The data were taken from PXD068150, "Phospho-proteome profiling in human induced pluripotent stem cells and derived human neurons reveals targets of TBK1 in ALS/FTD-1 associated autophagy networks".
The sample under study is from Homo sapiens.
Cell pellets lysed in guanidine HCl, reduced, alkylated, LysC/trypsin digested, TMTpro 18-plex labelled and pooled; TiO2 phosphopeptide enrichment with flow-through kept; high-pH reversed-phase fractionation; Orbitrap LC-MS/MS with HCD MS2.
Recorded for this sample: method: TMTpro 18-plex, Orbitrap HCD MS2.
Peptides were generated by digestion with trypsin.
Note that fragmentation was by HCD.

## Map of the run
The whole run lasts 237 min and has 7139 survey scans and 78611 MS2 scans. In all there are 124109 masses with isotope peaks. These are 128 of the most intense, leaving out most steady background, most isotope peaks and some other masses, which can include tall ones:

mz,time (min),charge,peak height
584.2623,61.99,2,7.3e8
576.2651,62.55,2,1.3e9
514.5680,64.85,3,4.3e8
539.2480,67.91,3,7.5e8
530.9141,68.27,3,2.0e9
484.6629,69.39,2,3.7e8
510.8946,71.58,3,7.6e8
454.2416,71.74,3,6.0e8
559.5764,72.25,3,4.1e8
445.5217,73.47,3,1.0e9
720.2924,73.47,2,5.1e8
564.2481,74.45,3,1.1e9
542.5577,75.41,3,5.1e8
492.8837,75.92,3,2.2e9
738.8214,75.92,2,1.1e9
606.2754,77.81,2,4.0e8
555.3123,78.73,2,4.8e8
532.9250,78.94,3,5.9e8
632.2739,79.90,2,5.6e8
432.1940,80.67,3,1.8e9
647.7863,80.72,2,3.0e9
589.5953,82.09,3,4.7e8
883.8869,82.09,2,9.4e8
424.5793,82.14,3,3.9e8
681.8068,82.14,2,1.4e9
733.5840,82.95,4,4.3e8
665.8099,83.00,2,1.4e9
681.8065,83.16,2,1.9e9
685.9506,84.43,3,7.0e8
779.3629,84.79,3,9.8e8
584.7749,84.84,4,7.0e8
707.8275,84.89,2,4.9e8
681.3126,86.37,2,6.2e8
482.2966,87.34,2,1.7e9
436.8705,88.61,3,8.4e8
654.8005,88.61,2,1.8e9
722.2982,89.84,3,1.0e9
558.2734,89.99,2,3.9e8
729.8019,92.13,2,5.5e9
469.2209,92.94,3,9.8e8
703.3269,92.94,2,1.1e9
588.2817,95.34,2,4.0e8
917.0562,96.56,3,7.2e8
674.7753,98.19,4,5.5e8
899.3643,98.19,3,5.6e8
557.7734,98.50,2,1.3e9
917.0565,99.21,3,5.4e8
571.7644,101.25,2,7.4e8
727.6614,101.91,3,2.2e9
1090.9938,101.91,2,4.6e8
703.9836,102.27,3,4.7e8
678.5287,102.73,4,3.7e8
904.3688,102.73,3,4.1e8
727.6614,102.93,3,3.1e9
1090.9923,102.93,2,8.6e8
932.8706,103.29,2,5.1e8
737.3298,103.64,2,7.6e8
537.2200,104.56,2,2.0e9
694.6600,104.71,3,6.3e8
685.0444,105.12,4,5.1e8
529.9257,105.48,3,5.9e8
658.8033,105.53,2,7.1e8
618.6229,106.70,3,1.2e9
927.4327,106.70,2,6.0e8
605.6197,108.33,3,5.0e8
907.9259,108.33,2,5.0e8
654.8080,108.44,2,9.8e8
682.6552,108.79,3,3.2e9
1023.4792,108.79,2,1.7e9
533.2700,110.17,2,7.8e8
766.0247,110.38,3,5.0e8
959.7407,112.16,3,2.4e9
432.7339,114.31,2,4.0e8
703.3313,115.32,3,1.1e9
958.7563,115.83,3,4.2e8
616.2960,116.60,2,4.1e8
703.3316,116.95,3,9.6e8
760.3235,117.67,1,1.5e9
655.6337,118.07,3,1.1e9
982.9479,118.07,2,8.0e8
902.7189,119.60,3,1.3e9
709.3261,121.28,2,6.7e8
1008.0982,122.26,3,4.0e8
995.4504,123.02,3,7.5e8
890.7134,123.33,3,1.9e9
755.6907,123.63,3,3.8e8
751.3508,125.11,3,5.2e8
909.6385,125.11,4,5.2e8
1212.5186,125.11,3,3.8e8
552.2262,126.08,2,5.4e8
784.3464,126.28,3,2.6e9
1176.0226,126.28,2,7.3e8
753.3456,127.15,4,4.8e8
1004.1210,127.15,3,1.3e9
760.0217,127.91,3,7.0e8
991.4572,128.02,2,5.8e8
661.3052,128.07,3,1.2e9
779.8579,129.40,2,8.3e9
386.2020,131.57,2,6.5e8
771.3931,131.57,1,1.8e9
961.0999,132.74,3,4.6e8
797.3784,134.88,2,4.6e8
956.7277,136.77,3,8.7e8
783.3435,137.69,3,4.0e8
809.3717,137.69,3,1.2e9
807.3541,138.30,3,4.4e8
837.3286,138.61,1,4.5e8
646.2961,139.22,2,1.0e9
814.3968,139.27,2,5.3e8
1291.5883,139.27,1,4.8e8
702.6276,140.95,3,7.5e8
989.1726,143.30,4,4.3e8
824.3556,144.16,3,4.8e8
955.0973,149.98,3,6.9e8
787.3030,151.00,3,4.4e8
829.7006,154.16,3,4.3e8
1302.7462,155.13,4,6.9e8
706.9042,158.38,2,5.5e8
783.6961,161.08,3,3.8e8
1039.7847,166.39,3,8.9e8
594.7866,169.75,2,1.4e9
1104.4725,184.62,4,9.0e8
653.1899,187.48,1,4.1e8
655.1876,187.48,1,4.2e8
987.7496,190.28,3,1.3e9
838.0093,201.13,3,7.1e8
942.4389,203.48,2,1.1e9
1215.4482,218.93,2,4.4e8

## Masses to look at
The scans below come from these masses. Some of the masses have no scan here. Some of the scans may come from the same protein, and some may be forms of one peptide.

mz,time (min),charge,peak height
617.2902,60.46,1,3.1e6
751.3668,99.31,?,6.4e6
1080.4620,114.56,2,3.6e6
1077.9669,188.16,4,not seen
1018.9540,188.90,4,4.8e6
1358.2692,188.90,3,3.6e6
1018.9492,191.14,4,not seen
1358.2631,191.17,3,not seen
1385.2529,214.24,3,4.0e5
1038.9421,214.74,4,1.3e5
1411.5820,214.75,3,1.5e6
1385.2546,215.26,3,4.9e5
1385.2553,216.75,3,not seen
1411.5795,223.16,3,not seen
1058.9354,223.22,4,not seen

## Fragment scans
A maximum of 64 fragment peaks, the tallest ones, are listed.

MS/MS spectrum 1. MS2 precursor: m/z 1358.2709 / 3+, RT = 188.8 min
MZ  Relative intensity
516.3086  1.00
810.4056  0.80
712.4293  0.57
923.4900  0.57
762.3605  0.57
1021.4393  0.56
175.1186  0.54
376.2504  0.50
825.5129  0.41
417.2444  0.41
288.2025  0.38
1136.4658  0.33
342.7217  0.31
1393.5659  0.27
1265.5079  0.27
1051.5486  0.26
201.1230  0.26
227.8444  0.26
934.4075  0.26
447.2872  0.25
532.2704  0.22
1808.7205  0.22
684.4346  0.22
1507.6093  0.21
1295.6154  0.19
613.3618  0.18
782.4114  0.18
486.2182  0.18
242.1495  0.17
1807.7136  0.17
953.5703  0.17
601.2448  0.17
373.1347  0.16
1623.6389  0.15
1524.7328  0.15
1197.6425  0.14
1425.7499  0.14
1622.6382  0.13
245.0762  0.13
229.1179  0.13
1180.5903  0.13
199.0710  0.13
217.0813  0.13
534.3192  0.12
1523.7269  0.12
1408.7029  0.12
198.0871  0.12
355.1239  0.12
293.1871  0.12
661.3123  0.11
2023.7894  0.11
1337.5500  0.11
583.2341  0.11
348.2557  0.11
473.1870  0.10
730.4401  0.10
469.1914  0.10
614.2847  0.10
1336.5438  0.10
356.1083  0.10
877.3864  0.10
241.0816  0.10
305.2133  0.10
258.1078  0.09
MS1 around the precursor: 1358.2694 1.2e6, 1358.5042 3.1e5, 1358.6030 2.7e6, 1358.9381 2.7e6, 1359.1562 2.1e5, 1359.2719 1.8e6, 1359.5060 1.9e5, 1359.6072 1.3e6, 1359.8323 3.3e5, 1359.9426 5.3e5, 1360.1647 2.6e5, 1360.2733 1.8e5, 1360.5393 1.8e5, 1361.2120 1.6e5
Best hit: [+304.2071]-AAS[+79.9663]PVLQEDIDIEGVQSEGQDNGAEDSGDTEDELR
Conf.: high
From: DNA repair protein XRCC1 (XRCC1, P18887)
Labelled peaks: {"175.1186": "y1", "288.2025": "y2", "417.2444": "y3", "532.2704": "y4", "661.3123": "y5", "762.3605": "y6", "877.3864": "y7", "934.4075": "y8", "1021.4393": "y9", "1136.4658": "y10", "1265.5079": "y11", "1336.5438": "y12", "1393.5659": "y13", "1507.6093": "y14", "1622.6382": "y15", "1807.7136": "y17", "2023.7894": "y19", "376.2504": "b1", "447.2872": "b2", "614.2847": "b3", "810.4056": "b5", "923.4900": "b6", "1051.5486": "b7", "1180.5903": "b8", "1295.6154": "b9", "1408.7029": "b10", "1523.7269": "b11", "516.3086": "b3-H3PO4", "613.3618": "b4-H3PO4", "712.4293": "b5-H3PO4", "825.5129": "b6-H3PO4", "953.5703": "b7-H3PO4", "1197.6425": "b9-H3PO4", "1425.7499": "b11-H3PO4", "348.2557": "a1", "782.4114": "a5", "199.0710": "int SE-H2O", "201.1230": "int DI-CO", "217.0813": "int SE", "229.1179": "int DI", "242.1495": "int LQ", "245.0762": "int ED", "258.1078": "int QE", "355.1239": "int QED-H2O", "373.1347": "int QED", "473.1870": "int EDID", "486.2182": "int LQED", "305.2133": "tag ion", "1337.5500": "y12 iso1", "1524.7328": "b11 iso1", "1623.6389": "y15 iso1", "1808.7205": "y17 iso1"}

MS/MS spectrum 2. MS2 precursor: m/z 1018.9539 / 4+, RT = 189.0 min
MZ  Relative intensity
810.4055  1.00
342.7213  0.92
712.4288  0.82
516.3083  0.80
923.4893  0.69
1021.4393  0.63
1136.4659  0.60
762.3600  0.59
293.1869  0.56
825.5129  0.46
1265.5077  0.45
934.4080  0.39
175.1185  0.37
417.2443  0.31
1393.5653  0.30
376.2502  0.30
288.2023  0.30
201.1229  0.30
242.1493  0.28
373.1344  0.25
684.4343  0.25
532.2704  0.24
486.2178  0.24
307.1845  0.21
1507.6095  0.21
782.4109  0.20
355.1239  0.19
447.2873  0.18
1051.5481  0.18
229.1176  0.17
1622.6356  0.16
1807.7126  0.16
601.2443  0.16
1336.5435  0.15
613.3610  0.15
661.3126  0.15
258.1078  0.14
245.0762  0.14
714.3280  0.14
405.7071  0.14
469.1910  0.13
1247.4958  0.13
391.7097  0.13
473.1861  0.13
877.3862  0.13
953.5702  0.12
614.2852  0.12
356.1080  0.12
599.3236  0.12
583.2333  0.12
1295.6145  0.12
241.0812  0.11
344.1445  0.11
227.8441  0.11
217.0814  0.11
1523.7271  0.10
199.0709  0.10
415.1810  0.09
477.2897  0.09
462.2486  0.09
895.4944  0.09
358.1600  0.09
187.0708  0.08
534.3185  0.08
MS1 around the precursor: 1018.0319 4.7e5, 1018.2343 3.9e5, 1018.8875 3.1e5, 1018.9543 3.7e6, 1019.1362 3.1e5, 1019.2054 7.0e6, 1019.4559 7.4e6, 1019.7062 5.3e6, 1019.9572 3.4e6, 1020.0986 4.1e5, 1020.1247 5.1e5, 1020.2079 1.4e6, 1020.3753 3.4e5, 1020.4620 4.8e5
The same neutral mass as scan 1, in a different charge state and at about the same time. Recurring here: scan 1's y9, y10, y11, y12, y13, y14, y15 and y17.
Best hit: [+304.2071]-AAS[+79.9663]PVLQEDIDIEGVQSEGQDNGAEDSGDTEDELR
Conf.: high
From: DNA repair protein XRCC1 (XRCC1, P18887)
Labelled peaks: {"175.1185": "y1", "288.2023": "y2", "417.2443": "y3", "532.2704": "y4", "661.3126": "y5", "762.3600": "y6", "877.3862": "y7", "934.4080": "y8", "1021.4393": "y9", "1136.4659": "y10", "1265.5077": "y11", "1336.5435": "y12", "1393.5653": "y13", "1507.6095": "y14", "1622.6356": "y15", "1807.7126": "y17", "376.2502": "b1", "447.2873": "b2", "614.2852": "b3", "810.4055": "b5", "923.4893": "b6", "1051.5481": "b7", "1295.6145": "b9", "1523.7271": "b11", "1247.4958": "y11-H2O", "516.3083": "b3-H3PO4", "613.3610": "b4-H3PO4", "712.4288": "b5-H3PO4", "825.5129": "b6-H3PO4", "953.5702": "b7-H3PO4", "782.4109": "a5", "895.4944": "a6", "187.0708": "int EG", "199.0709": "int SE-H2O", "201.1229": "int DI-CO", "217.0814": "int SE", "229.1176": "int DI", "242.1493": "int LQ", "245.0762": "int ED", "258.1078": "int QE", "344.1445": "int DID", "355.1239": "int QED-H2O", "358.1600": "int EDI", "373.1344": "int QED", "415.1810": "int DIEG", "473.1861": "int EDID", "486.2178": "int LQED"}

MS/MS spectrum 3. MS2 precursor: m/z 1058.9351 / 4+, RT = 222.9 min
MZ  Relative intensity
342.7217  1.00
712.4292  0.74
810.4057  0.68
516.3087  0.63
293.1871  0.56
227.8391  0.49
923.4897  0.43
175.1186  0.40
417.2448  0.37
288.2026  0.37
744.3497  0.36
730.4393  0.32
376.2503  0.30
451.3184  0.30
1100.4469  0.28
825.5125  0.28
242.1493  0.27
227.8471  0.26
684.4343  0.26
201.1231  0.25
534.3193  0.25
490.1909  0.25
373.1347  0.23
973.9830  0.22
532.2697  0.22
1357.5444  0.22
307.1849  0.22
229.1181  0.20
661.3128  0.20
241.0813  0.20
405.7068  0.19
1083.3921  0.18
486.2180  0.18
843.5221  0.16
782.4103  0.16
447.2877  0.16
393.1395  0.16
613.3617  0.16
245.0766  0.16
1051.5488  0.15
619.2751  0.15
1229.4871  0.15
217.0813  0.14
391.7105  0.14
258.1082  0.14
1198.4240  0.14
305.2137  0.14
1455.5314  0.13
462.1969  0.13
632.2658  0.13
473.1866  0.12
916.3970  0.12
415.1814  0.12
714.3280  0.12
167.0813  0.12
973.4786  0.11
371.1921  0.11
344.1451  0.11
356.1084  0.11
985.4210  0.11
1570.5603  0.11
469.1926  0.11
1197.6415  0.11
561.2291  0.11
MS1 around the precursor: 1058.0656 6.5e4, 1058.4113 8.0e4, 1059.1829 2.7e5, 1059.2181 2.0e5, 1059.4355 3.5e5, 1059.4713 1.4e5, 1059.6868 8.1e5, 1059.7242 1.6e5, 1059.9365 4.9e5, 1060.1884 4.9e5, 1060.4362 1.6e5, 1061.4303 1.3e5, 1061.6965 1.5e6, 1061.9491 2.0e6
Compared with scan 1, the neutral mass is about 159.92 Da heavier. Recurring here: scan 1's b5, b6, b7, y1, y2, y3, y4 and y5.
Best hit: [+304.2071]-AAS[+79.9663]PVLQEDIDIEGVQSEGQDNGAEDS[+79.9663]GDT[+79.9663]EDELR
Conf.: high
From: DNA repair protein XRCC1 (XRCC1, P18887)
Labelled peaks: {"175.1186": "y1", "288.2026": "y2", "417.2448": "y3", "532.2697": "y4", "661.3128": "y5", "376.2503": "b1", "447.2877": "b2", "810.4057": "b5", "923.4897": "b6", "1051.5488": "b7", "744.3497": "y6-H3PO4", "916.3970": "y8-H3PO4", "1083.3921": "y9-H3PO4", "1198.4240": "y10-H3PO4", "1455.5314": "y13-H3PO4", "516.3087": "b3-H3PO4", "613.3617": "b4-H3PO4", "712.4292": "b5-H3PO4", "825.5125": "b6-H3PO4", "1197.6415": "b9-H3PO4", "782.4103": "a5", "258.1082": "int GAE", "344.1451": "int DID", "371.1921": "int LQE", "373.1347": "int QED", "415.1814": "int DIEG", "473.1866": "int EDID", "486.2180": "int LQED", "305.2137": "tag ion"}

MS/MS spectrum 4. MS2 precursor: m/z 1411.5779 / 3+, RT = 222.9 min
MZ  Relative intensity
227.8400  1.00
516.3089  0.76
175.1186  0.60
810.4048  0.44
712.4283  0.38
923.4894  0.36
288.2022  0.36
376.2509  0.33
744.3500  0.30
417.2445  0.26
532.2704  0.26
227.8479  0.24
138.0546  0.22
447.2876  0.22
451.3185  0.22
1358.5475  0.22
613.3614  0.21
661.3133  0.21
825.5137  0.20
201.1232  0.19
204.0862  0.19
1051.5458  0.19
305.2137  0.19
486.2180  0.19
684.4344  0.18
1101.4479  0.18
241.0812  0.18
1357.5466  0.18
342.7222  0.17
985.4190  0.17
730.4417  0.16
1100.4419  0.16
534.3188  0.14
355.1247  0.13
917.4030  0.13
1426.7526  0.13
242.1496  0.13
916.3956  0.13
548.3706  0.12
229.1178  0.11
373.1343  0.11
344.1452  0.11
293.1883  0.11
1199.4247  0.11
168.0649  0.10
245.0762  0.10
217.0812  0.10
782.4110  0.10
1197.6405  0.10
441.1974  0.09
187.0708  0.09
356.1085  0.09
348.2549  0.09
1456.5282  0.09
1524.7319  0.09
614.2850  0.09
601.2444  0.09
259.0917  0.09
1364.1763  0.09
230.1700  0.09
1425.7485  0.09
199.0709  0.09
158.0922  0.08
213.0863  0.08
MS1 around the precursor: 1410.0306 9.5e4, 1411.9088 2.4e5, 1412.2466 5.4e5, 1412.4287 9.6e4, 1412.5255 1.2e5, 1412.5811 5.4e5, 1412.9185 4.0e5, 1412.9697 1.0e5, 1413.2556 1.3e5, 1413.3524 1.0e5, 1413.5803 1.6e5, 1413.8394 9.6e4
Same neutral mass as scan 3, at another charge and at about the same time. Shared peaks include scan 3's b5, b6, b7, y1, y2, y3, y4 and y5.
Best hit: [+304.2071]-AAS[+79.9663]PVLQEDIDIEGVQSEGQDNGAEDS[+79.9663]GDT[+79.9663]EDELR
Conf.: low
Alternative assignments: [+304.2071]-AAS[+79.9663]PVLQEDIDIEGVQS[+79.9663]EGQDNGAEDSGDT[+79.9663]EDELR (very low)
The doubt is over which residue is modified.
From: DNA repair protein XRCC1 (XRCC1, P18887)
Labelled peaks for the first candidate: {"175.1186": "y1", "288.2022": "y2", "417.2445": "y3", "532.2704": "y4", "661.3133": "y5", "376.2509": "b1", "447.2876": "b2", "614.2850": "b3", "810.4048": "b5", "923.4894": "b6", "1051.5458": "b7", "158.0922": "y1-NH3", "744.3500": "y6-H3PO4", "916.3956": "y8-H3PO4", "516.3089": "b3-H3PO4", "613.3614": "b4-H3PO4", "712.4283": "b5-H3PO4", "825.5137": "b6-H3PO4", "1197.6405": "b9-H3PO4", "1425.7485": "b11-H3PO4", "348.2549": "a1", "782.4110": "a5", "187.0708": "int EG", "199.0709": "int SE-H2O", "201.1232": "int DI-CO", "217.0812": "int SE", "229.1178": "int DI", "242.1496": "int LQ", "245.0762": "int ED", "344.1452": "int DID", "355.1247": "int QED-H2O", "373.1343": "int QED", "486.2180": "int LQED", "305.2137": "tag ion", "917.4030": "y8-H3PO4 iso1", "1426.7526": "b11-H3PO4 iso1"}

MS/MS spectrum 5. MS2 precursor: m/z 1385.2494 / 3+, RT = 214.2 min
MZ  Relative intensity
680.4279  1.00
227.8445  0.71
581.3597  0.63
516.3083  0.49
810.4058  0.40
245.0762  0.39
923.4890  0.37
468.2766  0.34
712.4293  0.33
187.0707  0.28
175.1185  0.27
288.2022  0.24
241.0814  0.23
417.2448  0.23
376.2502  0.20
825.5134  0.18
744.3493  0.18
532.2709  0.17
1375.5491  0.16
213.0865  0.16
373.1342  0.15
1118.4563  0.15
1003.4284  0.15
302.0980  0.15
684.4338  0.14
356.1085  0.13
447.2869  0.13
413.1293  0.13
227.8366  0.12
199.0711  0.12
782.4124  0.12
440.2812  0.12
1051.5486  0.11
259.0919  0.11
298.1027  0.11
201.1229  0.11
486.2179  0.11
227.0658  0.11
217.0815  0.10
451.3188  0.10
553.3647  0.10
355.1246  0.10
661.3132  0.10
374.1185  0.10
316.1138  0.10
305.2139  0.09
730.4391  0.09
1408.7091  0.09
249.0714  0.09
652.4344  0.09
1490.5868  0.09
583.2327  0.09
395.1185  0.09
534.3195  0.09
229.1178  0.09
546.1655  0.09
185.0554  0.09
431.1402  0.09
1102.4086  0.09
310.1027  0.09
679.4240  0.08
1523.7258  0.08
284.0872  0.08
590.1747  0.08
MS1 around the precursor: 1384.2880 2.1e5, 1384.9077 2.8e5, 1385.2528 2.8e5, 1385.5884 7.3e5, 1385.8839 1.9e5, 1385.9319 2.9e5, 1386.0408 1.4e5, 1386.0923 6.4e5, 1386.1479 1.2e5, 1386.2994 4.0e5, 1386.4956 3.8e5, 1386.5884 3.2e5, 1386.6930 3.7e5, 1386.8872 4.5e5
Against scan 3, this peptide measures about 78.98 Da lighter. Shared peaks include that scan's b5, b6, b7, y1, y2, y3, y4 and y5.
Best hit: [+304.2071]-AAS[+79.9663]PVLQEDIDIEGVQSEGQDN[+0.9840]GAEDSGDT[+79.9663]EDELR
Conf.: fairly high
From: DNA repair protein XRCC1 (XRCC1, P18887)
Labelled peaks: {"175.1185": "y1", "288.2022": "y2", "417.2448": "y3", "532.2709": "y4", "661.3132": "y5", "376.2502": "b1", "447.2869": "b2", "810.4058": "b5", "923.4890": "b6", "1051.5486": "b7", "1408.7091": "b10", "1523.7258": "b11", "744.3493": "y6-H3PO4", "1003.4284": "y9-H3PO4", "1118.4563": "y10-H3PO4", "1375.5491": "y13-H3PO4", "1490.5868": "y14-H3PO4", "516.3083": "b3-H3PO4", "712.4293": "b5-H3PO4", "825.5134": "b6-H3PO4", "782.4124": "a5", "298.1027": "int AED-H2O", "316.1138": "int AED", "355.1246": "int QED-H2O", "356.1085": "int EDE-H2O", "373.1342": "int QED", "374.1185": "int EDE", "486.2179": "int LQED", "305.2139": "tag ion"}

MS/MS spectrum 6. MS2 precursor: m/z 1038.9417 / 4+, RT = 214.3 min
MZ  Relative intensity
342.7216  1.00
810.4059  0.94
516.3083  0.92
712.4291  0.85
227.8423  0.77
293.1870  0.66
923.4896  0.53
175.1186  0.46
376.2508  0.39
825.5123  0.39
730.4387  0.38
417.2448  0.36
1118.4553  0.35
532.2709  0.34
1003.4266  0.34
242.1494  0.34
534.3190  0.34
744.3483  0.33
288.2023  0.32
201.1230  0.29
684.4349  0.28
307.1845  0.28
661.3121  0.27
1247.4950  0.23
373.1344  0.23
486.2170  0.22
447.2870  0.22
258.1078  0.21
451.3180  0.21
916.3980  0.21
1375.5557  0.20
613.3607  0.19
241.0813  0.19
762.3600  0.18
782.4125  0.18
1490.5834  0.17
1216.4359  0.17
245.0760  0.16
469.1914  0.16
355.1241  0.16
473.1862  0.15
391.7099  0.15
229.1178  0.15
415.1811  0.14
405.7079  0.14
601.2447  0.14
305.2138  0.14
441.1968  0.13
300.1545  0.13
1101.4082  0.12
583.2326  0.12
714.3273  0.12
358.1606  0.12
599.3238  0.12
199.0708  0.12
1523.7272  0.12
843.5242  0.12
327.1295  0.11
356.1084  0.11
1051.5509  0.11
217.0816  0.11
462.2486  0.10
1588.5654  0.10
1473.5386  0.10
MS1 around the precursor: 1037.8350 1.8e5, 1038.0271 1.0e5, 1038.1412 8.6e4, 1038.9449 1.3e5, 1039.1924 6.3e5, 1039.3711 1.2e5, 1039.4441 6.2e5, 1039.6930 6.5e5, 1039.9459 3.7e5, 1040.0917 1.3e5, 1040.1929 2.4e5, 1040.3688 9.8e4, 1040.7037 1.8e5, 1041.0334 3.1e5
Relative to scan 1, this peptide measures about 79.95 Da heavier. Recurring here: that scan's b6, b7, b11, y1, y2, y3, y4 and y5. Shifted by that mass: that scan's y9 to 1101.4082, y10 to 1216.4359, y13 to 1473.5386.
Best hit: [+304.2071]-AAS[+79.9663]PVLQEDIDIEGVQSEGQDNGAEDSGDT[+79.9663]EDELR
Conf.: fairly high
Alternative assignments: [+304.2071]-AAS[+79.9663]PVLQEDIDIEGVQSEGQDNGAEDS[+79.9663]GDTEDELR (very low)
The doubt is over which residue is modified.
From: DNA repair protein XRCC1 (XRCC1, P18887)
Labelled peaks for the first candidate: {"175.1186": "y1", "288.2023": "y2", "417.2448": "y3", "532.2709": "y4", "661.3121": "y5", "1101.4082": "y9", "1216.4359": "y10", "1473.5386": "y13", "376.2508": "b1", "447.2870": "b2", "810.4059": "b5", "923.4896": "b6", "1051.5509": "b7", "1523.7272": "b11", "744.3483": "y6-H3PO4", "916.3980": "y8-H3PO4", "1003.4266": "y9-H3PO4", "1118.4553": "y10-H3PO4", "1247.4950": "y11-H3PO4", "1375.5557": "y13-H3PO4", "516.3083": "b3-H3PO4", "613.3607": "b4-H3PO4", "712.4291": "b5-H3PO4", "825.5123": "b6-H3PO4", "782.4125": "a5", "199.0708": "int SE-H2O", "201.1230": "int DI-CO", "217.0816": "int SE", "229.1178": "int DI", "242.1494": "int LQ", "245.0760": "int ED", "258.1078": "int QE", "300.1545": "int IEG", "355.1241": "int QED-H2O", "358.1606": "int EDI", "373.1344": "int QED", "415.1811": "int DIEG", "473.1862": "int EDID", "486.2170": "int LQED", "305.2138": "tag ion"}

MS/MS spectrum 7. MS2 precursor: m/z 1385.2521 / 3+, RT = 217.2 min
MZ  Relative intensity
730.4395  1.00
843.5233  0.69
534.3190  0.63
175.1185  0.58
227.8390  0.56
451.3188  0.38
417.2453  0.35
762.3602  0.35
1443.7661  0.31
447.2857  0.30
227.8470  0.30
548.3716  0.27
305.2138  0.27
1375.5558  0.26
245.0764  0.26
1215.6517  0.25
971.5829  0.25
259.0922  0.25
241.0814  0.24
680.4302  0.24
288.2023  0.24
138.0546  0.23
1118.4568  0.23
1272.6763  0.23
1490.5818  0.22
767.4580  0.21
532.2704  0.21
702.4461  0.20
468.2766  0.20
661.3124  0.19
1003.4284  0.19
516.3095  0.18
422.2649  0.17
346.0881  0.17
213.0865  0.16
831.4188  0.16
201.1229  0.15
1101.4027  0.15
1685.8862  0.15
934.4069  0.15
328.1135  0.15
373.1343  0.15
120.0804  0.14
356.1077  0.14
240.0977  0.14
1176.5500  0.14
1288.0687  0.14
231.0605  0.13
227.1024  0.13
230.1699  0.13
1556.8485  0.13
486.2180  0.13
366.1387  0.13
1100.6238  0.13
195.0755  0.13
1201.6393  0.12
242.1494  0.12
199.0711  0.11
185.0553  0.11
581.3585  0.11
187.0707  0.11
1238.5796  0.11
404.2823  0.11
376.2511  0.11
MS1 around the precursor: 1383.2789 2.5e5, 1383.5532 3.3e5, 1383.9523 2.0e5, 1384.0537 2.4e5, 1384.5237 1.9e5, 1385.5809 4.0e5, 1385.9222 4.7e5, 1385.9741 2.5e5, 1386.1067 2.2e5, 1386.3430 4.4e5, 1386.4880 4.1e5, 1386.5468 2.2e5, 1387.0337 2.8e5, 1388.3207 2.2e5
Same precursor as scan 5, but 3 min later. A modification may sit on another residue here, which would move the fragments between the two sites. The peaks in common include scan 5's b1, b2, y1, y2, y3, y4 and y5.
Best hit: [+304.2071]-AASPVLQEDIDIEGVQS[+79.9663]EGQDN[+0.9840]GAEDS[+79.9663]GDTEDELR
Conf.: fairly high
From: DNA repair protein XRCC1 (XRCC1, P18887)
Labelled peaks: {"175.1185": "y1", "288.2023": "y2", "417.2453": "y3", "532.2704": "y4", "661.3124": "y5", "762.3602": "y6", "934.4069": "y8", "1101.4027": "y9", "376.2511": "b1", "447.2857": "b2", "534.3190": "b3", "730.4395": "b5", "843.5233": "b6", "971.5829": "b7", "1100.6238": "b8", "1215.6517": "b9", "1443.7661": "b11", "1556.8485": "b12", "1685.8862": "b13", "1003.4284": "y9-H3PO4", "1118.4568": "y10-H3PO4", "1375.5558": "y13-H3PO4", "1490.5818": "y14-H3PO4", "516.3095": "b3-H2O", "702.4461": "a5", "187.0707": "int EG", "231.0605": "int DN[+0.9840]", "242.1494": "int LQ", "245.0764": "int ED", "373.1343": "int QED", "486.2180": "int LQED", "305.2138": "tag ion"}

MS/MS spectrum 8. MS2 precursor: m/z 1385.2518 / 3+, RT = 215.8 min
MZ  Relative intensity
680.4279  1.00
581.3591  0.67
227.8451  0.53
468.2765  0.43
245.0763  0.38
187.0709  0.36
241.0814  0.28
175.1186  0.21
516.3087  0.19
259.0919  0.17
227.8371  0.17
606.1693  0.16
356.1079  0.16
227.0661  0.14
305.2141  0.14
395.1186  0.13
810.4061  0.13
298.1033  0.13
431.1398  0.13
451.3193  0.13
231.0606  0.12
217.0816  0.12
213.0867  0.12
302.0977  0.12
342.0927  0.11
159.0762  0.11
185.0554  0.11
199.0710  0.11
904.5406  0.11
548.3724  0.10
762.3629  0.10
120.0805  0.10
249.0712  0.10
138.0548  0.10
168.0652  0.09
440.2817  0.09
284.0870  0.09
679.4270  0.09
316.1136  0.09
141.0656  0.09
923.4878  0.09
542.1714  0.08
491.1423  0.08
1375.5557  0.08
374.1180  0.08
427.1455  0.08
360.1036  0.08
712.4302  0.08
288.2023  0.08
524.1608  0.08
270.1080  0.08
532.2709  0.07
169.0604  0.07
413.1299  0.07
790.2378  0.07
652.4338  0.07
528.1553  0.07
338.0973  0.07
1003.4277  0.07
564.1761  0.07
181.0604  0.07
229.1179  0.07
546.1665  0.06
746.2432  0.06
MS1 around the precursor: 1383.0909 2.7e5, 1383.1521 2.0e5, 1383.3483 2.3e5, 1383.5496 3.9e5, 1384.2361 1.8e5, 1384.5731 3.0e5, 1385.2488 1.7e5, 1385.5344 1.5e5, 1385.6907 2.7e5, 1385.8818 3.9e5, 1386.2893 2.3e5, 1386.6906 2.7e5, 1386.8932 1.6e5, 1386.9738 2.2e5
Best hit: [+304.2071]-AAS[+79.9663]PVLQEDIDIEGVQSEGQDNGAEDS[+79.9663]GDTEDELR at M+1
Conf.: low
Alternative assignments: [+304.2071]-AAS[+79.9663]PVLQEDIDIEGVQS[+79.9663]EGQDN[+0.9840]GAEDSGDTEDELR (very low)
From: DNA repair protein XRCC1 (XRCC1, P18887), if the peptide is right
Labelled peaks for the first candidate: {"175.1186": "y1", "288.2023": "y2", "532.2709": "y4", "762.3629": "y6", "810.4061": "b5", "923.4878": "b6", "1003.4277": "y9-H3PO4", "1375.5557": "y13-H3PO4", "516.3087": "b3-H3PO4", "712.4302": "b5-H3PO4", "305.2141": "tag ion"}

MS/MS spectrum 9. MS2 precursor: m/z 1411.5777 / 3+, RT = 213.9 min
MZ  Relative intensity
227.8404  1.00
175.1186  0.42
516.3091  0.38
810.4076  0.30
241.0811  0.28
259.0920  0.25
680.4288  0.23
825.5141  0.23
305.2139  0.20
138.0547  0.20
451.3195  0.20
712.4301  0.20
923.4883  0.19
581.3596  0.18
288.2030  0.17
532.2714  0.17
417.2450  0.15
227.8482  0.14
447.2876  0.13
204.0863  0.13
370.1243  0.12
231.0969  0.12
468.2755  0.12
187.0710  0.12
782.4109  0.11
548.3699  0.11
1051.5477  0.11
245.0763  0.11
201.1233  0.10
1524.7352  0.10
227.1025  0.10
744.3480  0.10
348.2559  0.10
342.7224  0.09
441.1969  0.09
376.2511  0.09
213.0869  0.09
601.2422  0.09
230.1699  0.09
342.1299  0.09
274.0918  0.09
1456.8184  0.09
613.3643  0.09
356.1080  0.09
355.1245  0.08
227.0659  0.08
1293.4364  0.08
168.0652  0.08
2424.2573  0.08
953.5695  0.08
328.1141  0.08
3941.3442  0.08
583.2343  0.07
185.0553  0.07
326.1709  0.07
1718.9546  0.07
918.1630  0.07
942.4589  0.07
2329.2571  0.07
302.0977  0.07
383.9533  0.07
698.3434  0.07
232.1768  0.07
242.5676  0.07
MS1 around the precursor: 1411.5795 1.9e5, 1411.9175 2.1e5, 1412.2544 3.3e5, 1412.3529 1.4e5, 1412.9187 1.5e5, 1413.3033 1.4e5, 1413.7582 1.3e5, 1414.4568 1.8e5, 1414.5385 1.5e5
Same neutral mass as scan 3, at another charge, but 9 min earlier. The peaks in common include scan 3's b2, b5, b6, b7, y1, y2, y3 and y4.
Best hit: [+304.2071]-AAS[+79.9663]PVLQEDIDIEGVQSEGQDNGAEDS[+79.9663]GDT[+79.9663]EDELR
Conf.: low
Alternative assignments: [+304.2071]-AAS[+79.9663]PVLQEDIDIEGVQS[+79.9663]EGQDNGAEDSGDT[+79.9663]EDELR (very low); [+304.2071]-AAS[+79.9663]PVLQEDIDIEGVQS[+79.9663]EGQDNGAEDS[+79.9663]GDTEDELR (very low)
The doubt is over which residue is modified.
From: DNA repair protein XRCC1 (XRCC1, P18887)
Labelled peaks for the first candidate: {"175.1186": "y1", "288.2030": "y2", "417.2450": "y3", "532.2714": "y4", "376.2511": "b1", "447.2876": "b2", "810.4076": "b5", "923.4883": "b6", "1051.5477": "b7", "744.3480": "y6-H3PO4", "516.3091": "b3-H3PO4", "613.3643": "b4-H3PO4", "712.4301": "b5-H3PO4", "825.5141": "b6-H3PO4", "953.5695": "b7-H3PO4", "348.2559": "a1", "782.4109": "a5", "305.2139": "tag ion"}

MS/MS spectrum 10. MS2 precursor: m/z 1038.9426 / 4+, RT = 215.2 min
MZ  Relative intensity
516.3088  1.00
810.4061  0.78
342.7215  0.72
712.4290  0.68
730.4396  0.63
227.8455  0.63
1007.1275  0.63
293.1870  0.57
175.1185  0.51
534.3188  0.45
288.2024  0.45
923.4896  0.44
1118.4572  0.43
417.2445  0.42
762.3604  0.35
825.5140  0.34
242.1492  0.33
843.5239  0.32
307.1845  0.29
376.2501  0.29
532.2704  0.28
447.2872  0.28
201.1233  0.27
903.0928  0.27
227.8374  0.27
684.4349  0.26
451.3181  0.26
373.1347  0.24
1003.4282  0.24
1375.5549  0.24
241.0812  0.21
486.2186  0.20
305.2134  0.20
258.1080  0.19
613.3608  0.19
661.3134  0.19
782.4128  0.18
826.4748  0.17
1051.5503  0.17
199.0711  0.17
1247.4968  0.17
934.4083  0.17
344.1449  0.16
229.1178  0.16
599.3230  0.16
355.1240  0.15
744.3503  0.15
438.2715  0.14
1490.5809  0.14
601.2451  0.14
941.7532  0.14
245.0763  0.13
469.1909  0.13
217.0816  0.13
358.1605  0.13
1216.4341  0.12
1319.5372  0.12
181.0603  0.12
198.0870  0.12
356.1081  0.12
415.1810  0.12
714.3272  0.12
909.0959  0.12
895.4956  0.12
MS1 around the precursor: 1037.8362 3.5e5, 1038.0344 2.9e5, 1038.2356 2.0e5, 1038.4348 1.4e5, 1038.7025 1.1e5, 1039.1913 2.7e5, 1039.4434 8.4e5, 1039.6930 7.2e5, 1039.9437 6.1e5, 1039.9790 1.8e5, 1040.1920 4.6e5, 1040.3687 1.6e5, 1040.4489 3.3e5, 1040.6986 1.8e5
The same precursor as scan 6. A modification may sit on another residue here, which would move the fragments between the two sites. Shared peaks include that scan's b6, b7, y1, y2, y3, y4, y5 and y10.
Best hit: [+304.2071]-AAS[+79.9663]PVLQEDIDIEGVQSEGQDNGAEDS[+79.9663]GDTEDELR
Conf.: fairly high
From: DNA repair protein XRCC1 (XRCC1, P18887)
Labelled peaks: {"175.1185": "y1", "288.2024": "y2", "417.2445": "y3", "532.2704": "y4", "661.3134": "y5", "762.3604": "y6", "934.4083": "y8", "1216.4341": "y10", "376.2501": "b1", "447.2872": "b2", "810.4061": "b5", "923.4896": "b6", "1051.5503": "b7", "744.3503": "y6-H2O", "1003.4282": "y9-H3PO4", "1118.4572": "y10-H3PO4", "1247.4968": "y11-H3PO4", "1375.5549": "y13-H3PO4", "516.3088": "b3-H3PO4", "613.3608": "b4-H3PO4", "712.4290": "b5-H3PO4", "825.5140": "b6-H3PO4", "782.4128": "a5", "895.4956": "a6", "199.0711": "int SE-H2O", "201.1233": "int DI-CO", "217.0816": "int SE", "229.1178": "int DI", "242.1492": "int LQ", "245.0763": "int ED", "258.1080": "int QE", "344.1449": "int DID", "355.1240": "int QED-H2O", "358.1605": "int EDI", "373.1347": "int QED", "415.1810": "int DIEG", "438.2715": "int PVLQ", "486.2186": "int LQED", "305.2134": "tag ion"}

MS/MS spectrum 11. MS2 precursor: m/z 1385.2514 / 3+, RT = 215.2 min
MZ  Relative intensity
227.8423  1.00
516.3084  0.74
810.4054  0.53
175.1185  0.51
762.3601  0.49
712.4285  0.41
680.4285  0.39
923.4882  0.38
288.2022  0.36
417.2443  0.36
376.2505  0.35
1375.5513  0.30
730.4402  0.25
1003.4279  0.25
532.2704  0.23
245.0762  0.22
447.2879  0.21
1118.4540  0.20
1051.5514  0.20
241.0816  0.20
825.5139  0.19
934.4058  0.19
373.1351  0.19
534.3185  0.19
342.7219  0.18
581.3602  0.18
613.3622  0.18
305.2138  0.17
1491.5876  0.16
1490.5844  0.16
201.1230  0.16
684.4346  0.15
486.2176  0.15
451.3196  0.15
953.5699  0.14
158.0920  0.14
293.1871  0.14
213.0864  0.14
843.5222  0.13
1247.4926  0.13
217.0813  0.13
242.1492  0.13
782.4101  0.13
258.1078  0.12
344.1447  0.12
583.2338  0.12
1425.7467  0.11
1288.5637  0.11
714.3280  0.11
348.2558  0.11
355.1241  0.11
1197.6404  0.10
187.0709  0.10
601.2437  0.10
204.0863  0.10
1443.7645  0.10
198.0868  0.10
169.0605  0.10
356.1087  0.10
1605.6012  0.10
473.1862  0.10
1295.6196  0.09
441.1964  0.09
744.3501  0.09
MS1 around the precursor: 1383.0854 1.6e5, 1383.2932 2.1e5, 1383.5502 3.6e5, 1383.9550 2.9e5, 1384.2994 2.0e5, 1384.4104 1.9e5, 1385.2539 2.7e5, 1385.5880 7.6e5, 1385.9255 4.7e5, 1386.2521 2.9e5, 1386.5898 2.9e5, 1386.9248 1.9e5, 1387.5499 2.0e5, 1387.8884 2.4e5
Same precursor as scan 7, but 2 min earlier. A modification may sit on another residue here, which would move the fragments between the two sites. Shared peaks include that scan's b1, b2, y1, y2, y3, y4, y6 and y8.
Best hit: [+304.2071]-AAS[+79.9663]PVLQEDIDIEGVQSEGQDN[+0.9840]GAEDS[+79.9663]GDTEDELR
Conf.: fairly high
From: DNA repair protein XRCC1 (XRCC1, P18887)
Labelled peaks: {"175.1185": "y1", "288.2022": "y2", "417.2443": "y3", "532.2704": "y4", "762.3601": "y6", "934.4058": "y8", "376.2505": "b1", "447.2879": "b2", "810.4054": "b5", "923.4882": "b6", "1051.5514": "b7", "1295.6196": "b9", "158.0920": "y1-NH3", "744.3501": "y6-H2O", "1003.4279": "y9-H3PO4", "1118.4540": "y10-H3PO4", "1247.4926": "y11-H3PO4", "1375.5513": "y13-H3PO4", "1490.5844": "y14-H3PO4", "1605.6012": "y15-H3PO4", "516.3084": "b3-H3PO4", "613.3622": "b4-H3PO4", "712.4285": "b5-H3PO4", "825.5139": "b6-H3PO4", "953.5699": "b7-H3PO4", "1197.6404": "b9-H3PO4", "1425.7467": "b11-H3PO4", "348.2558": "a1", "782.4101": "a5", "169.0605": "int EG-H2O", "187.0709": "int EG", "217.0813": "int SE", "242.1492": "int LQ", "245.0762": "int ED", "258.1078": "int QE", "344.1447": "int DID", "355.1241": "int QED-H2O", "373.1351": "int QED", "473.1862": "int EDID", "486.2176": "int LQED", "305.2138": "tag ion", "1491.5876": "y14-H3PO4 iso1"}

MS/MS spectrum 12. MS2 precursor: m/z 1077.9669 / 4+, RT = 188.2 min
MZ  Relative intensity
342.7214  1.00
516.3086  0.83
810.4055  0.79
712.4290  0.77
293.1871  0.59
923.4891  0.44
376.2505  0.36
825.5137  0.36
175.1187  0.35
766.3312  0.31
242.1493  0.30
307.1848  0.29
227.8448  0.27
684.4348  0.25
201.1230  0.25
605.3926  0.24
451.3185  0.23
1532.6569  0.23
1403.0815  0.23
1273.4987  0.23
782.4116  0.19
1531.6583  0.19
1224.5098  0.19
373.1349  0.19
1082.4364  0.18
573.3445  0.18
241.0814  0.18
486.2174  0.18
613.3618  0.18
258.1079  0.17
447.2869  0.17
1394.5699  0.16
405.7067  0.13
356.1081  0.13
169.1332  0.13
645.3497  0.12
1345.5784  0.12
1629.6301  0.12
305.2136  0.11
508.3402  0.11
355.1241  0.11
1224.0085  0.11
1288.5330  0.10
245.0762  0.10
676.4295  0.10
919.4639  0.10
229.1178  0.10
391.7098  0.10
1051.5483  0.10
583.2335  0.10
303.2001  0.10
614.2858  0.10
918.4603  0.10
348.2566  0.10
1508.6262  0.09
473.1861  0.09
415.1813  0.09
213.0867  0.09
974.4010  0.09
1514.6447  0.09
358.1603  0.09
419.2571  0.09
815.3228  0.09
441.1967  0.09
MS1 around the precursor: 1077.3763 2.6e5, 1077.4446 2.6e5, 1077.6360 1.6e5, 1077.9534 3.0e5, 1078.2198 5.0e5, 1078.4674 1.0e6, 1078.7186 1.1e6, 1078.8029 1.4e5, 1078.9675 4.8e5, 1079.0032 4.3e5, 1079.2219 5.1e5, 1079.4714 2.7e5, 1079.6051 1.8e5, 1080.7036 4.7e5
Relative to scan 3, this peptide measures about 76.13 Da heavier. The peaks in common include scan 3's b1, b2, b5, b6, b7 and y1.
Best hit: [+304.2071]-AAS[+79.9663]PVLQEDIDIEGVQSEGQDNGAEDS[+79.9663]GDTEDELRR
Conf.: fairly high
From: DNA repair protein XRCC1 (XRCC1, P18887)
Labelled peaks: {"175.1187": "y1", "573.3445": "y4", "918.4603": "y7", "1629.6301": "y14", "815.3228": "y14²⁺", "376.2505": "b1", "447.2869": "b2", "614.2858": "b3", "810.4055": "b5", "923.4891": "b6", "1051.5483": "b7", "1531.6583": "y14-H3PO4", "766.3312": "y14-H3PO4²⁺", "516.3086": "b3-H3PO4", "613.3618": "b4-H3PO4", "712.4290": "b5-H3PO4", "825.5137": "b6-H3PO4", "348.2566": "a1", "782.4116": "a5", "201.1230": "int DI-CO", "229.1178": "int DI", "242.1493": "int LQ", "245.0762": "int ED", "258.1079": "int QE", "355.1241": "int QED-H2O", "358.1603": "int EDI", "373.1349": "int QED", "415.1813": "int DIEG", "473.1861": "int EDID", "486.2174": "int LQED", "305.2136": "tag ion", "919.4639": "y7 iso1", "1532.6569": "y14-H3PO4 iso1"}

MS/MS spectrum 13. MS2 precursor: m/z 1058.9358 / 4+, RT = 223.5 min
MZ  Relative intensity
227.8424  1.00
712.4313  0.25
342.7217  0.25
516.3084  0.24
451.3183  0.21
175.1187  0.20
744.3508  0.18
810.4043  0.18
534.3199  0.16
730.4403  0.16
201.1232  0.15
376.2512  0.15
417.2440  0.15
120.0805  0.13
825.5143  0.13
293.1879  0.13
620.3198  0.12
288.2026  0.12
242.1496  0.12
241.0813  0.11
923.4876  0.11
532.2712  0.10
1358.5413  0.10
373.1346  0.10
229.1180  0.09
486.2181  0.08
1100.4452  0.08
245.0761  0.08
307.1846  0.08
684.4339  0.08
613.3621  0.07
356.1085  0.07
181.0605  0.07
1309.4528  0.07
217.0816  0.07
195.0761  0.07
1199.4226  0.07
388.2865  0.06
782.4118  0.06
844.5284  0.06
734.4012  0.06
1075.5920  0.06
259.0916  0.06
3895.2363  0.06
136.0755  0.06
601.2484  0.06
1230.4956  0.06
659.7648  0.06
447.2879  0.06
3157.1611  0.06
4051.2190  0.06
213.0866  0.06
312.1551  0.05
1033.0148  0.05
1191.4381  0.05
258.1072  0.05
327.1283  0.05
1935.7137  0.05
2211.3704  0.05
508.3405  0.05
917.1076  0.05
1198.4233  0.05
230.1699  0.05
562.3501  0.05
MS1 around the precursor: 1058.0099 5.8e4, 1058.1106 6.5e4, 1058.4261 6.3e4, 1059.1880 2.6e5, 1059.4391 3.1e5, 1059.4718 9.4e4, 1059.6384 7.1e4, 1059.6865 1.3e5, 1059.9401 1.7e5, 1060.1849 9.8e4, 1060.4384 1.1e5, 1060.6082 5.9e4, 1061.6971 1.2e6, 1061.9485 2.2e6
The same precursor as scan 3. The peaks in common include that scan's b1, b2, b5, b6, y1, y2, y3 and y4.
Best hit: [+304.2071]-AAS[+79.9663]PVLQEDIDIEGVQSEGQDNGAEDS[+79.9663]GDT[+79.9663]EDELR
Conf.: medium
Alternative assignments: [+304.2071]-AAS[+79.9663]PVLQEDIDIEGVQS[+79.9663]EGQDNGAEDSGDT[+79.9663]EDELR (very low)
The doubt is over which residue is modified.
From: DNA repair protein XRCC1 (XRCC1, P18887)
Labelled peaks for the first candidate: {"175.1187": "y1", "288.2026": "y2", "417.2440": "y3", "532.2712": "y4", "376.2512": "b1", "447.2879": "b2", "810.4043": "b5", "923.4876": "b6", "744.3508": "y6-H3PO4", "1198.4233": "y10-H3PO4", "516.3084": "b3-H3PO4", "613.3621": "b4-H3PO4", "712.4313": "b5-H3PO4", "825.5143": "b6-H3PO4", "782.4118": "a5", "258.1072": "int GAE", "373.1346": "int QED", "486.2181": "int LQED", "1199.4226": "y10-H3PO4 iso1"}

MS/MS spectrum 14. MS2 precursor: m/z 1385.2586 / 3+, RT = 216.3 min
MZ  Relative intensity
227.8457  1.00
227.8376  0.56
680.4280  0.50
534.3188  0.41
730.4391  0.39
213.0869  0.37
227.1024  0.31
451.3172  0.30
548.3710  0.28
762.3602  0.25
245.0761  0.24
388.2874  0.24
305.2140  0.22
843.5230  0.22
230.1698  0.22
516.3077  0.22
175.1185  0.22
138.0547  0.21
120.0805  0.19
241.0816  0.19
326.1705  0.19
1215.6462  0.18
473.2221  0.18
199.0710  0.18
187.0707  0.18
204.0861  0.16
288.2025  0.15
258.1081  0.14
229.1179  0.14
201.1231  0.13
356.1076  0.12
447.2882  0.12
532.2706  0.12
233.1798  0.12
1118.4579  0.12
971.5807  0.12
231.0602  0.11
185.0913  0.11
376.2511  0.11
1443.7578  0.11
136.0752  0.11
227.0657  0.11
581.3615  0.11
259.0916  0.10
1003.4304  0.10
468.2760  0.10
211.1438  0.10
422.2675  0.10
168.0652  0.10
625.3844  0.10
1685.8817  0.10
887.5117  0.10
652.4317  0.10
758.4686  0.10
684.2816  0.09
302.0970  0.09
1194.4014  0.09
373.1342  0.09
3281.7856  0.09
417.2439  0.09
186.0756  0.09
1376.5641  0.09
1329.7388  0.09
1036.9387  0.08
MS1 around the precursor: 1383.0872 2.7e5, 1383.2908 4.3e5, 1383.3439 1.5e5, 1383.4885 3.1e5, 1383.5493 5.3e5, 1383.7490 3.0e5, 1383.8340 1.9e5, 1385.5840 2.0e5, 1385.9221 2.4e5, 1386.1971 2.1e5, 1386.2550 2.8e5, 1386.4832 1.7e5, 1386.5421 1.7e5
Best hit: [+304.2071]-AASPVLQEDIDIEGVQS[+79.9663]EGQDNGAEDS[+79.9663]GDTEDELR at M+1
Conf.: medium
Alternative assignments: [+304.2071]-AASPVLQEDIDIEGVQS[+79.9663]EGQDN[+0.9840]GAEDS[+79.9663]GDTEDELR (very low)
Deamidation and a 13C precursor both add about 1 Da.
From: DNA repair protein XRCC1 (XRCC1, P18887)
Labelled peaks for the first candidate: {"175.1185": "y1", "288.2025": "y2", "417.2439": "y3", "532.2706": "y4", "762.3602": "y6", "376.2511": "b1", "447.2882": "b2", "534.3188": "b3", "730.4391": "b5", "843.5230": "b6", "971.5807": "b7", "1215.6462": "b9", "1443.7578": "b11", "1685.8817": "b13", "1003.4304": "y9-H3PO4", "1118.4579": "y10-H3PO4", "516.3077": "b3-H2O", "258.1081": "int GAE", "373.1342": "int QED", "305.2140": "tag ion"}

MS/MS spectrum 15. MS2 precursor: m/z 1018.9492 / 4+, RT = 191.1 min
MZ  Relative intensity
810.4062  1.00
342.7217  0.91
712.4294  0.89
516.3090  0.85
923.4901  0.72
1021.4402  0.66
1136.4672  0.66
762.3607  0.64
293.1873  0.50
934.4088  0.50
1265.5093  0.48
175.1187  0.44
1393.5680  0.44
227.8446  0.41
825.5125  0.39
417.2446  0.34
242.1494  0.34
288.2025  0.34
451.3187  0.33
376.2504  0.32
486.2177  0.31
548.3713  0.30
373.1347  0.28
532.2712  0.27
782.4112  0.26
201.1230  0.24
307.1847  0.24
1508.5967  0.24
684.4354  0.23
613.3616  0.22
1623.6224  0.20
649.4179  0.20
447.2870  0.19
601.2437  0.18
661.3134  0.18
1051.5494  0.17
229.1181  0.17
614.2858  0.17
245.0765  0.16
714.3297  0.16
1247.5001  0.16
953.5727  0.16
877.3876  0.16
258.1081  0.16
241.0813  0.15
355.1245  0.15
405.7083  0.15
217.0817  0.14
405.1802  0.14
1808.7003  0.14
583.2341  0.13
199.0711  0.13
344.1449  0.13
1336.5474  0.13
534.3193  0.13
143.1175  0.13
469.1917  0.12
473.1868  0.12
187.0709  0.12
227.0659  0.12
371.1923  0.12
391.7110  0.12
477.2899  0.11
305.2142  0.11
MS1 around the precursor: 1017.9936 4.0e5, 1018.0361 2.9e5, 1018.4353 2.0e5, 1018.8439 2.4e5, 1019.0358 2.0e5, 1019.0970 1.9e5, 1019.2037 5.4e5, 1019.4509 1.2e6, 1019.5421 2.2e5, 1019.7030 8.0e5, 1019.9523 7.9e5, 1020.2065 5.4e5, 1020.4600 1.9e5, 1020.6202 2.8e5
Same precursor as scan 2, but 2 min later. The peaks in common include that scan's y6, y7, y8, y9, y10, y11, y12 and y13.
Best hit: [+304.2071]-AAS[+79.9663]PVLQEDIDIEGVQSEGQDNGAEDSGDTEDELR
Conf.: high
From: DNA repair protein XRCC1 (XRCC1, P18887)
Labelled peaks: {"175.1187": "y1", "288.2025": "y2", "417.2446": "y3", "532.2712": "y4", "661.3134": "y5", "762.3607": "y6", "877.3876": "y7", "934.4088": "y8", "1021.4402": "y9", "1136.4672": "y10", "1265.5093": "y11", "1336.5474": "y12", "1393.5680": "y13", "376.2504": "b1", "447.2870": "b2", "614.2858": "b3", "810.4062": "b5", "923.4901": "b6", "1051.5494": "b7", "1247.5001": "y11-H2O", "516.3090": "b3-H3PO4", "613.3616": "b4-H3PO4", "712.4294": "b5-H3PO4", "825.5125": "b6-H3PO4", "953.5727": "b7-H3PO4", "782.4112": "a5", "187.0709": "int EG", "199.0711": "int SE-H2O", "201.1230": "int DI-CO", "217.0817": "int SE", "227.0659": "int ED-H2O", "229.1181": "int DI", "242.1494": "int LQ", "245.0765": "int ED", "258.1081": "int QE", "344.1449": "int DID", "355.1245": "int QED-H2O", "371.1923": "int LQE", "373.1347": "int QED", "473.1868": "int EDID", "486.2177": "int LQED", "305.2142": "tag ion"}

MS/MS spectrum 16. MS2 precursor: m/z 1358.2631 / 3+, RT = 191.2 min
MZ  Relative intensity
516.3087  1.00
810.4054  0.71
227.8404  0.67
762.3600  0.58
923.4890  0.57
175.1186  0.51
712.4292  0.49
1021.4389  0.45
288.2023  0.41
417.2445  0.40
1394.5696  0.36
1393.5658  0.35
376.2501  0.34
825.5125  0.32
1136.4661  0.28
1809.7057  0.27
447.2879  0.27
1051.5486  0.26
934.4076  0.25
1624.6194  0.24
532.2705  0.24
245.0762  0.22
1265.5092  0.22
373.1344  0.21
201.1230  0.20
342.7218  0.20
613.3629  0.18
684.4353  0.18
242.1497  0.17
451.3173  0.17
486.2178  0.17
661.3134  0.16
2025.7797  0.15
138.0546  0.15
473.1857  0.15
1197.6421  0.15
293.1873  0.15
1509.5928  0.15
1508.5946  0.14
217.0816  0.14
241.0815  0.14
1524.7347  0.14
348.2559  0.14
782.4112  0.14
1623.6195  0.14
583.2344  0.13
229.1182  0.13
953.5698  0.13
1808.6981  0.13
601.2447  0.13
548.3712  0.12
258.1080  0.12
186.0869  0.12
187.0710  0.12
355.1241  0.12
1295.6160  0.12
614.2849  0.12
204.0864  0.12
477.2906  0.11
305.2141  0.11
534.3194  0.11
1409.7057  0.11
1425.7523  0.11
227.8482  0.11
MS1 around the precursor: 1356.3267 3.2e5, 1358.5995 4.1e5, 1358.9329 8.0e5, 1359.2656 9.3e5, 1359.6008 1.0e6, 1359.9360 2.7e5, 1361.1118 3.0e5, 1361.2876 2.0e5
Same neutral mass as scan 15, at another charge and at about the same time. Recurring here: scan 15's y4, y5, y6, y8, y9, y10, y11 and y13.
Best hit: [+304.2071]-AAS[+79.9663]PVLQEDIDIEGVQSEGQDNGAEDSGDTEDELR
Conf.: fairly high
From: DNA repair protein XRCC1 (XRCC1, P18887)
Labelled peaks: {"175.1186": "y1", "288.2023": "y2", "417.2445": "y3", "532.2705": "y4", "661.3134": "y5", "762.3600": "y6", "934.4076": "y8", "1021.4389": "y9", "1136.4661": "y10", "1265.5092": "y11", "1393.5658": "y13", "376.2501": "b1", "447.2879": "b2", "614.2849": "b3", "810.4054": "b5", "923.4890": "b6", "1051.5486": "b7", "1295.6160": "b9", "516.3087": "b3-H3PO4", "613.3629": "b4-H3PO4", "712.4292": "b5-H3PO4", "825.5125": "b6-H3PO4", "953.5698": "b7-H3PO4", "1197.6421": "b9-H3PO4", "1425.7523": "b11-H3PO4", "348.2559": "a1", "782.4112": "a5", "186.0869": "int GQ", "187.0710": "int EG", "201.1230": "int DI-CO", "217.0816": "int SE", "229.1182": "int DI", "242.1497": "int LQ", "245.0762": "int ED", "258.1080": "int QE", "355.1241": "int QED-H2O", "373.1344": "int QED", "473.1857": "int EDID", "486.2178": "int LQED", "305.2141": "tag ion", "1394.5696": "y13 iso1"}

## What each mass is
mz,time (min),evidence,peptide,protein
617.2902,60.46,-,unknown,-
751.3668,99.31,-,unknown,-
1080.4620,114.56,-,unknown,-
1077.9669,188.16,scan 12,[+304.2071]-AAS[+79.9663]PVLQEDIDIEGVQSEGQDNGAEDS[+79.9663]GDTEDELRR,XRCC1
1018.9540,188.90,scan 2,[+304.2071]-AAS[+79.9663]PVLQEDIDIEGVQSEGQDNGAEDSGDTEDELR,XRCC1
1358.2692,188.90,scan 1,[+304.2071]-AAS[+79.9663]PVLQEDIDIEGVQSEGQDNGAEDSGDTEDELR,XRCC1
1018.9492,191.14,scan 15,[+304.2071]-AAS[+79.9663]PVLQEDIDIEGVQSEGQDNGAEDSGDTEDELR,XRCC1
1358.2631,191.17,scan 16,[+304.2071]-AAS[+79.9663]PVLQEDIDIEGVQSEGQDNGAEDSGDTEDELR,XRCC1
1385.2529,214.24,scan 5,[+304.2071]-AAS[+79.9663]PVLQEDIDIEGVQSEGQDN[+0.9840]GAEDSGDT[+79.9663]EDELR,XRCC1
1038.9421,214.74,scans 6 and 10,[+304.2071]-AAS[+79.9663]PVLQEDIDIEGVQSEGQDNGAEDS[+79.9663]GDTEDELR,XRCC1
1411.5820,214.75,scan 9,[+304.2071]-AAS[+79.9663]PVLQEDIDIEGVQSEGQDNGAEDS[+79.9663]GDT[+79.9663]EDELR (site uncertain),XRCC1
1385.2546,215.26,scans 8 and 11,[+304.2071]-AAS[+79.9663]PVLQEDIDIEGVQSEGQDN[+0.9840]GAEDS[+79.9663]GDTEDELR,XRCC1
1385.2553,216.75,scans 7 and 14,[+304.2071]-AASPVLQEDIDIEGVQS[+79.9663]EGQDN[+0.9840]GAEDS[+79.9663]GDTEDELR,XRCC1
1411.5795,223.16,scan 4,[+304.2071]-AAS[+79.9663]PVLQEDIDIEGVQSEGQDNGAEDS[+79.9663]GDT[+79.9663]EDELR (site uncertain),XRCC1
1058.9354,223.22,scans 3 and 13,[+304.2071]-AAS[+79.9663]PVLQEDIDIEGVQSEGQDNGAEDS[+79.9663]GDT[+79.9663]EDELR,XRCC1

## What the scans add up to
- Scans 1, 2, 3, 4, 5, 6, 7, 9, 10, 11, 12, 13, 14, 15 and 16: 2 peptides of DNA repair protein XRCC1 (XRCC1, P18887). These scans cover residues 459-494 of its 633 residues. Scan 8 may belong here too.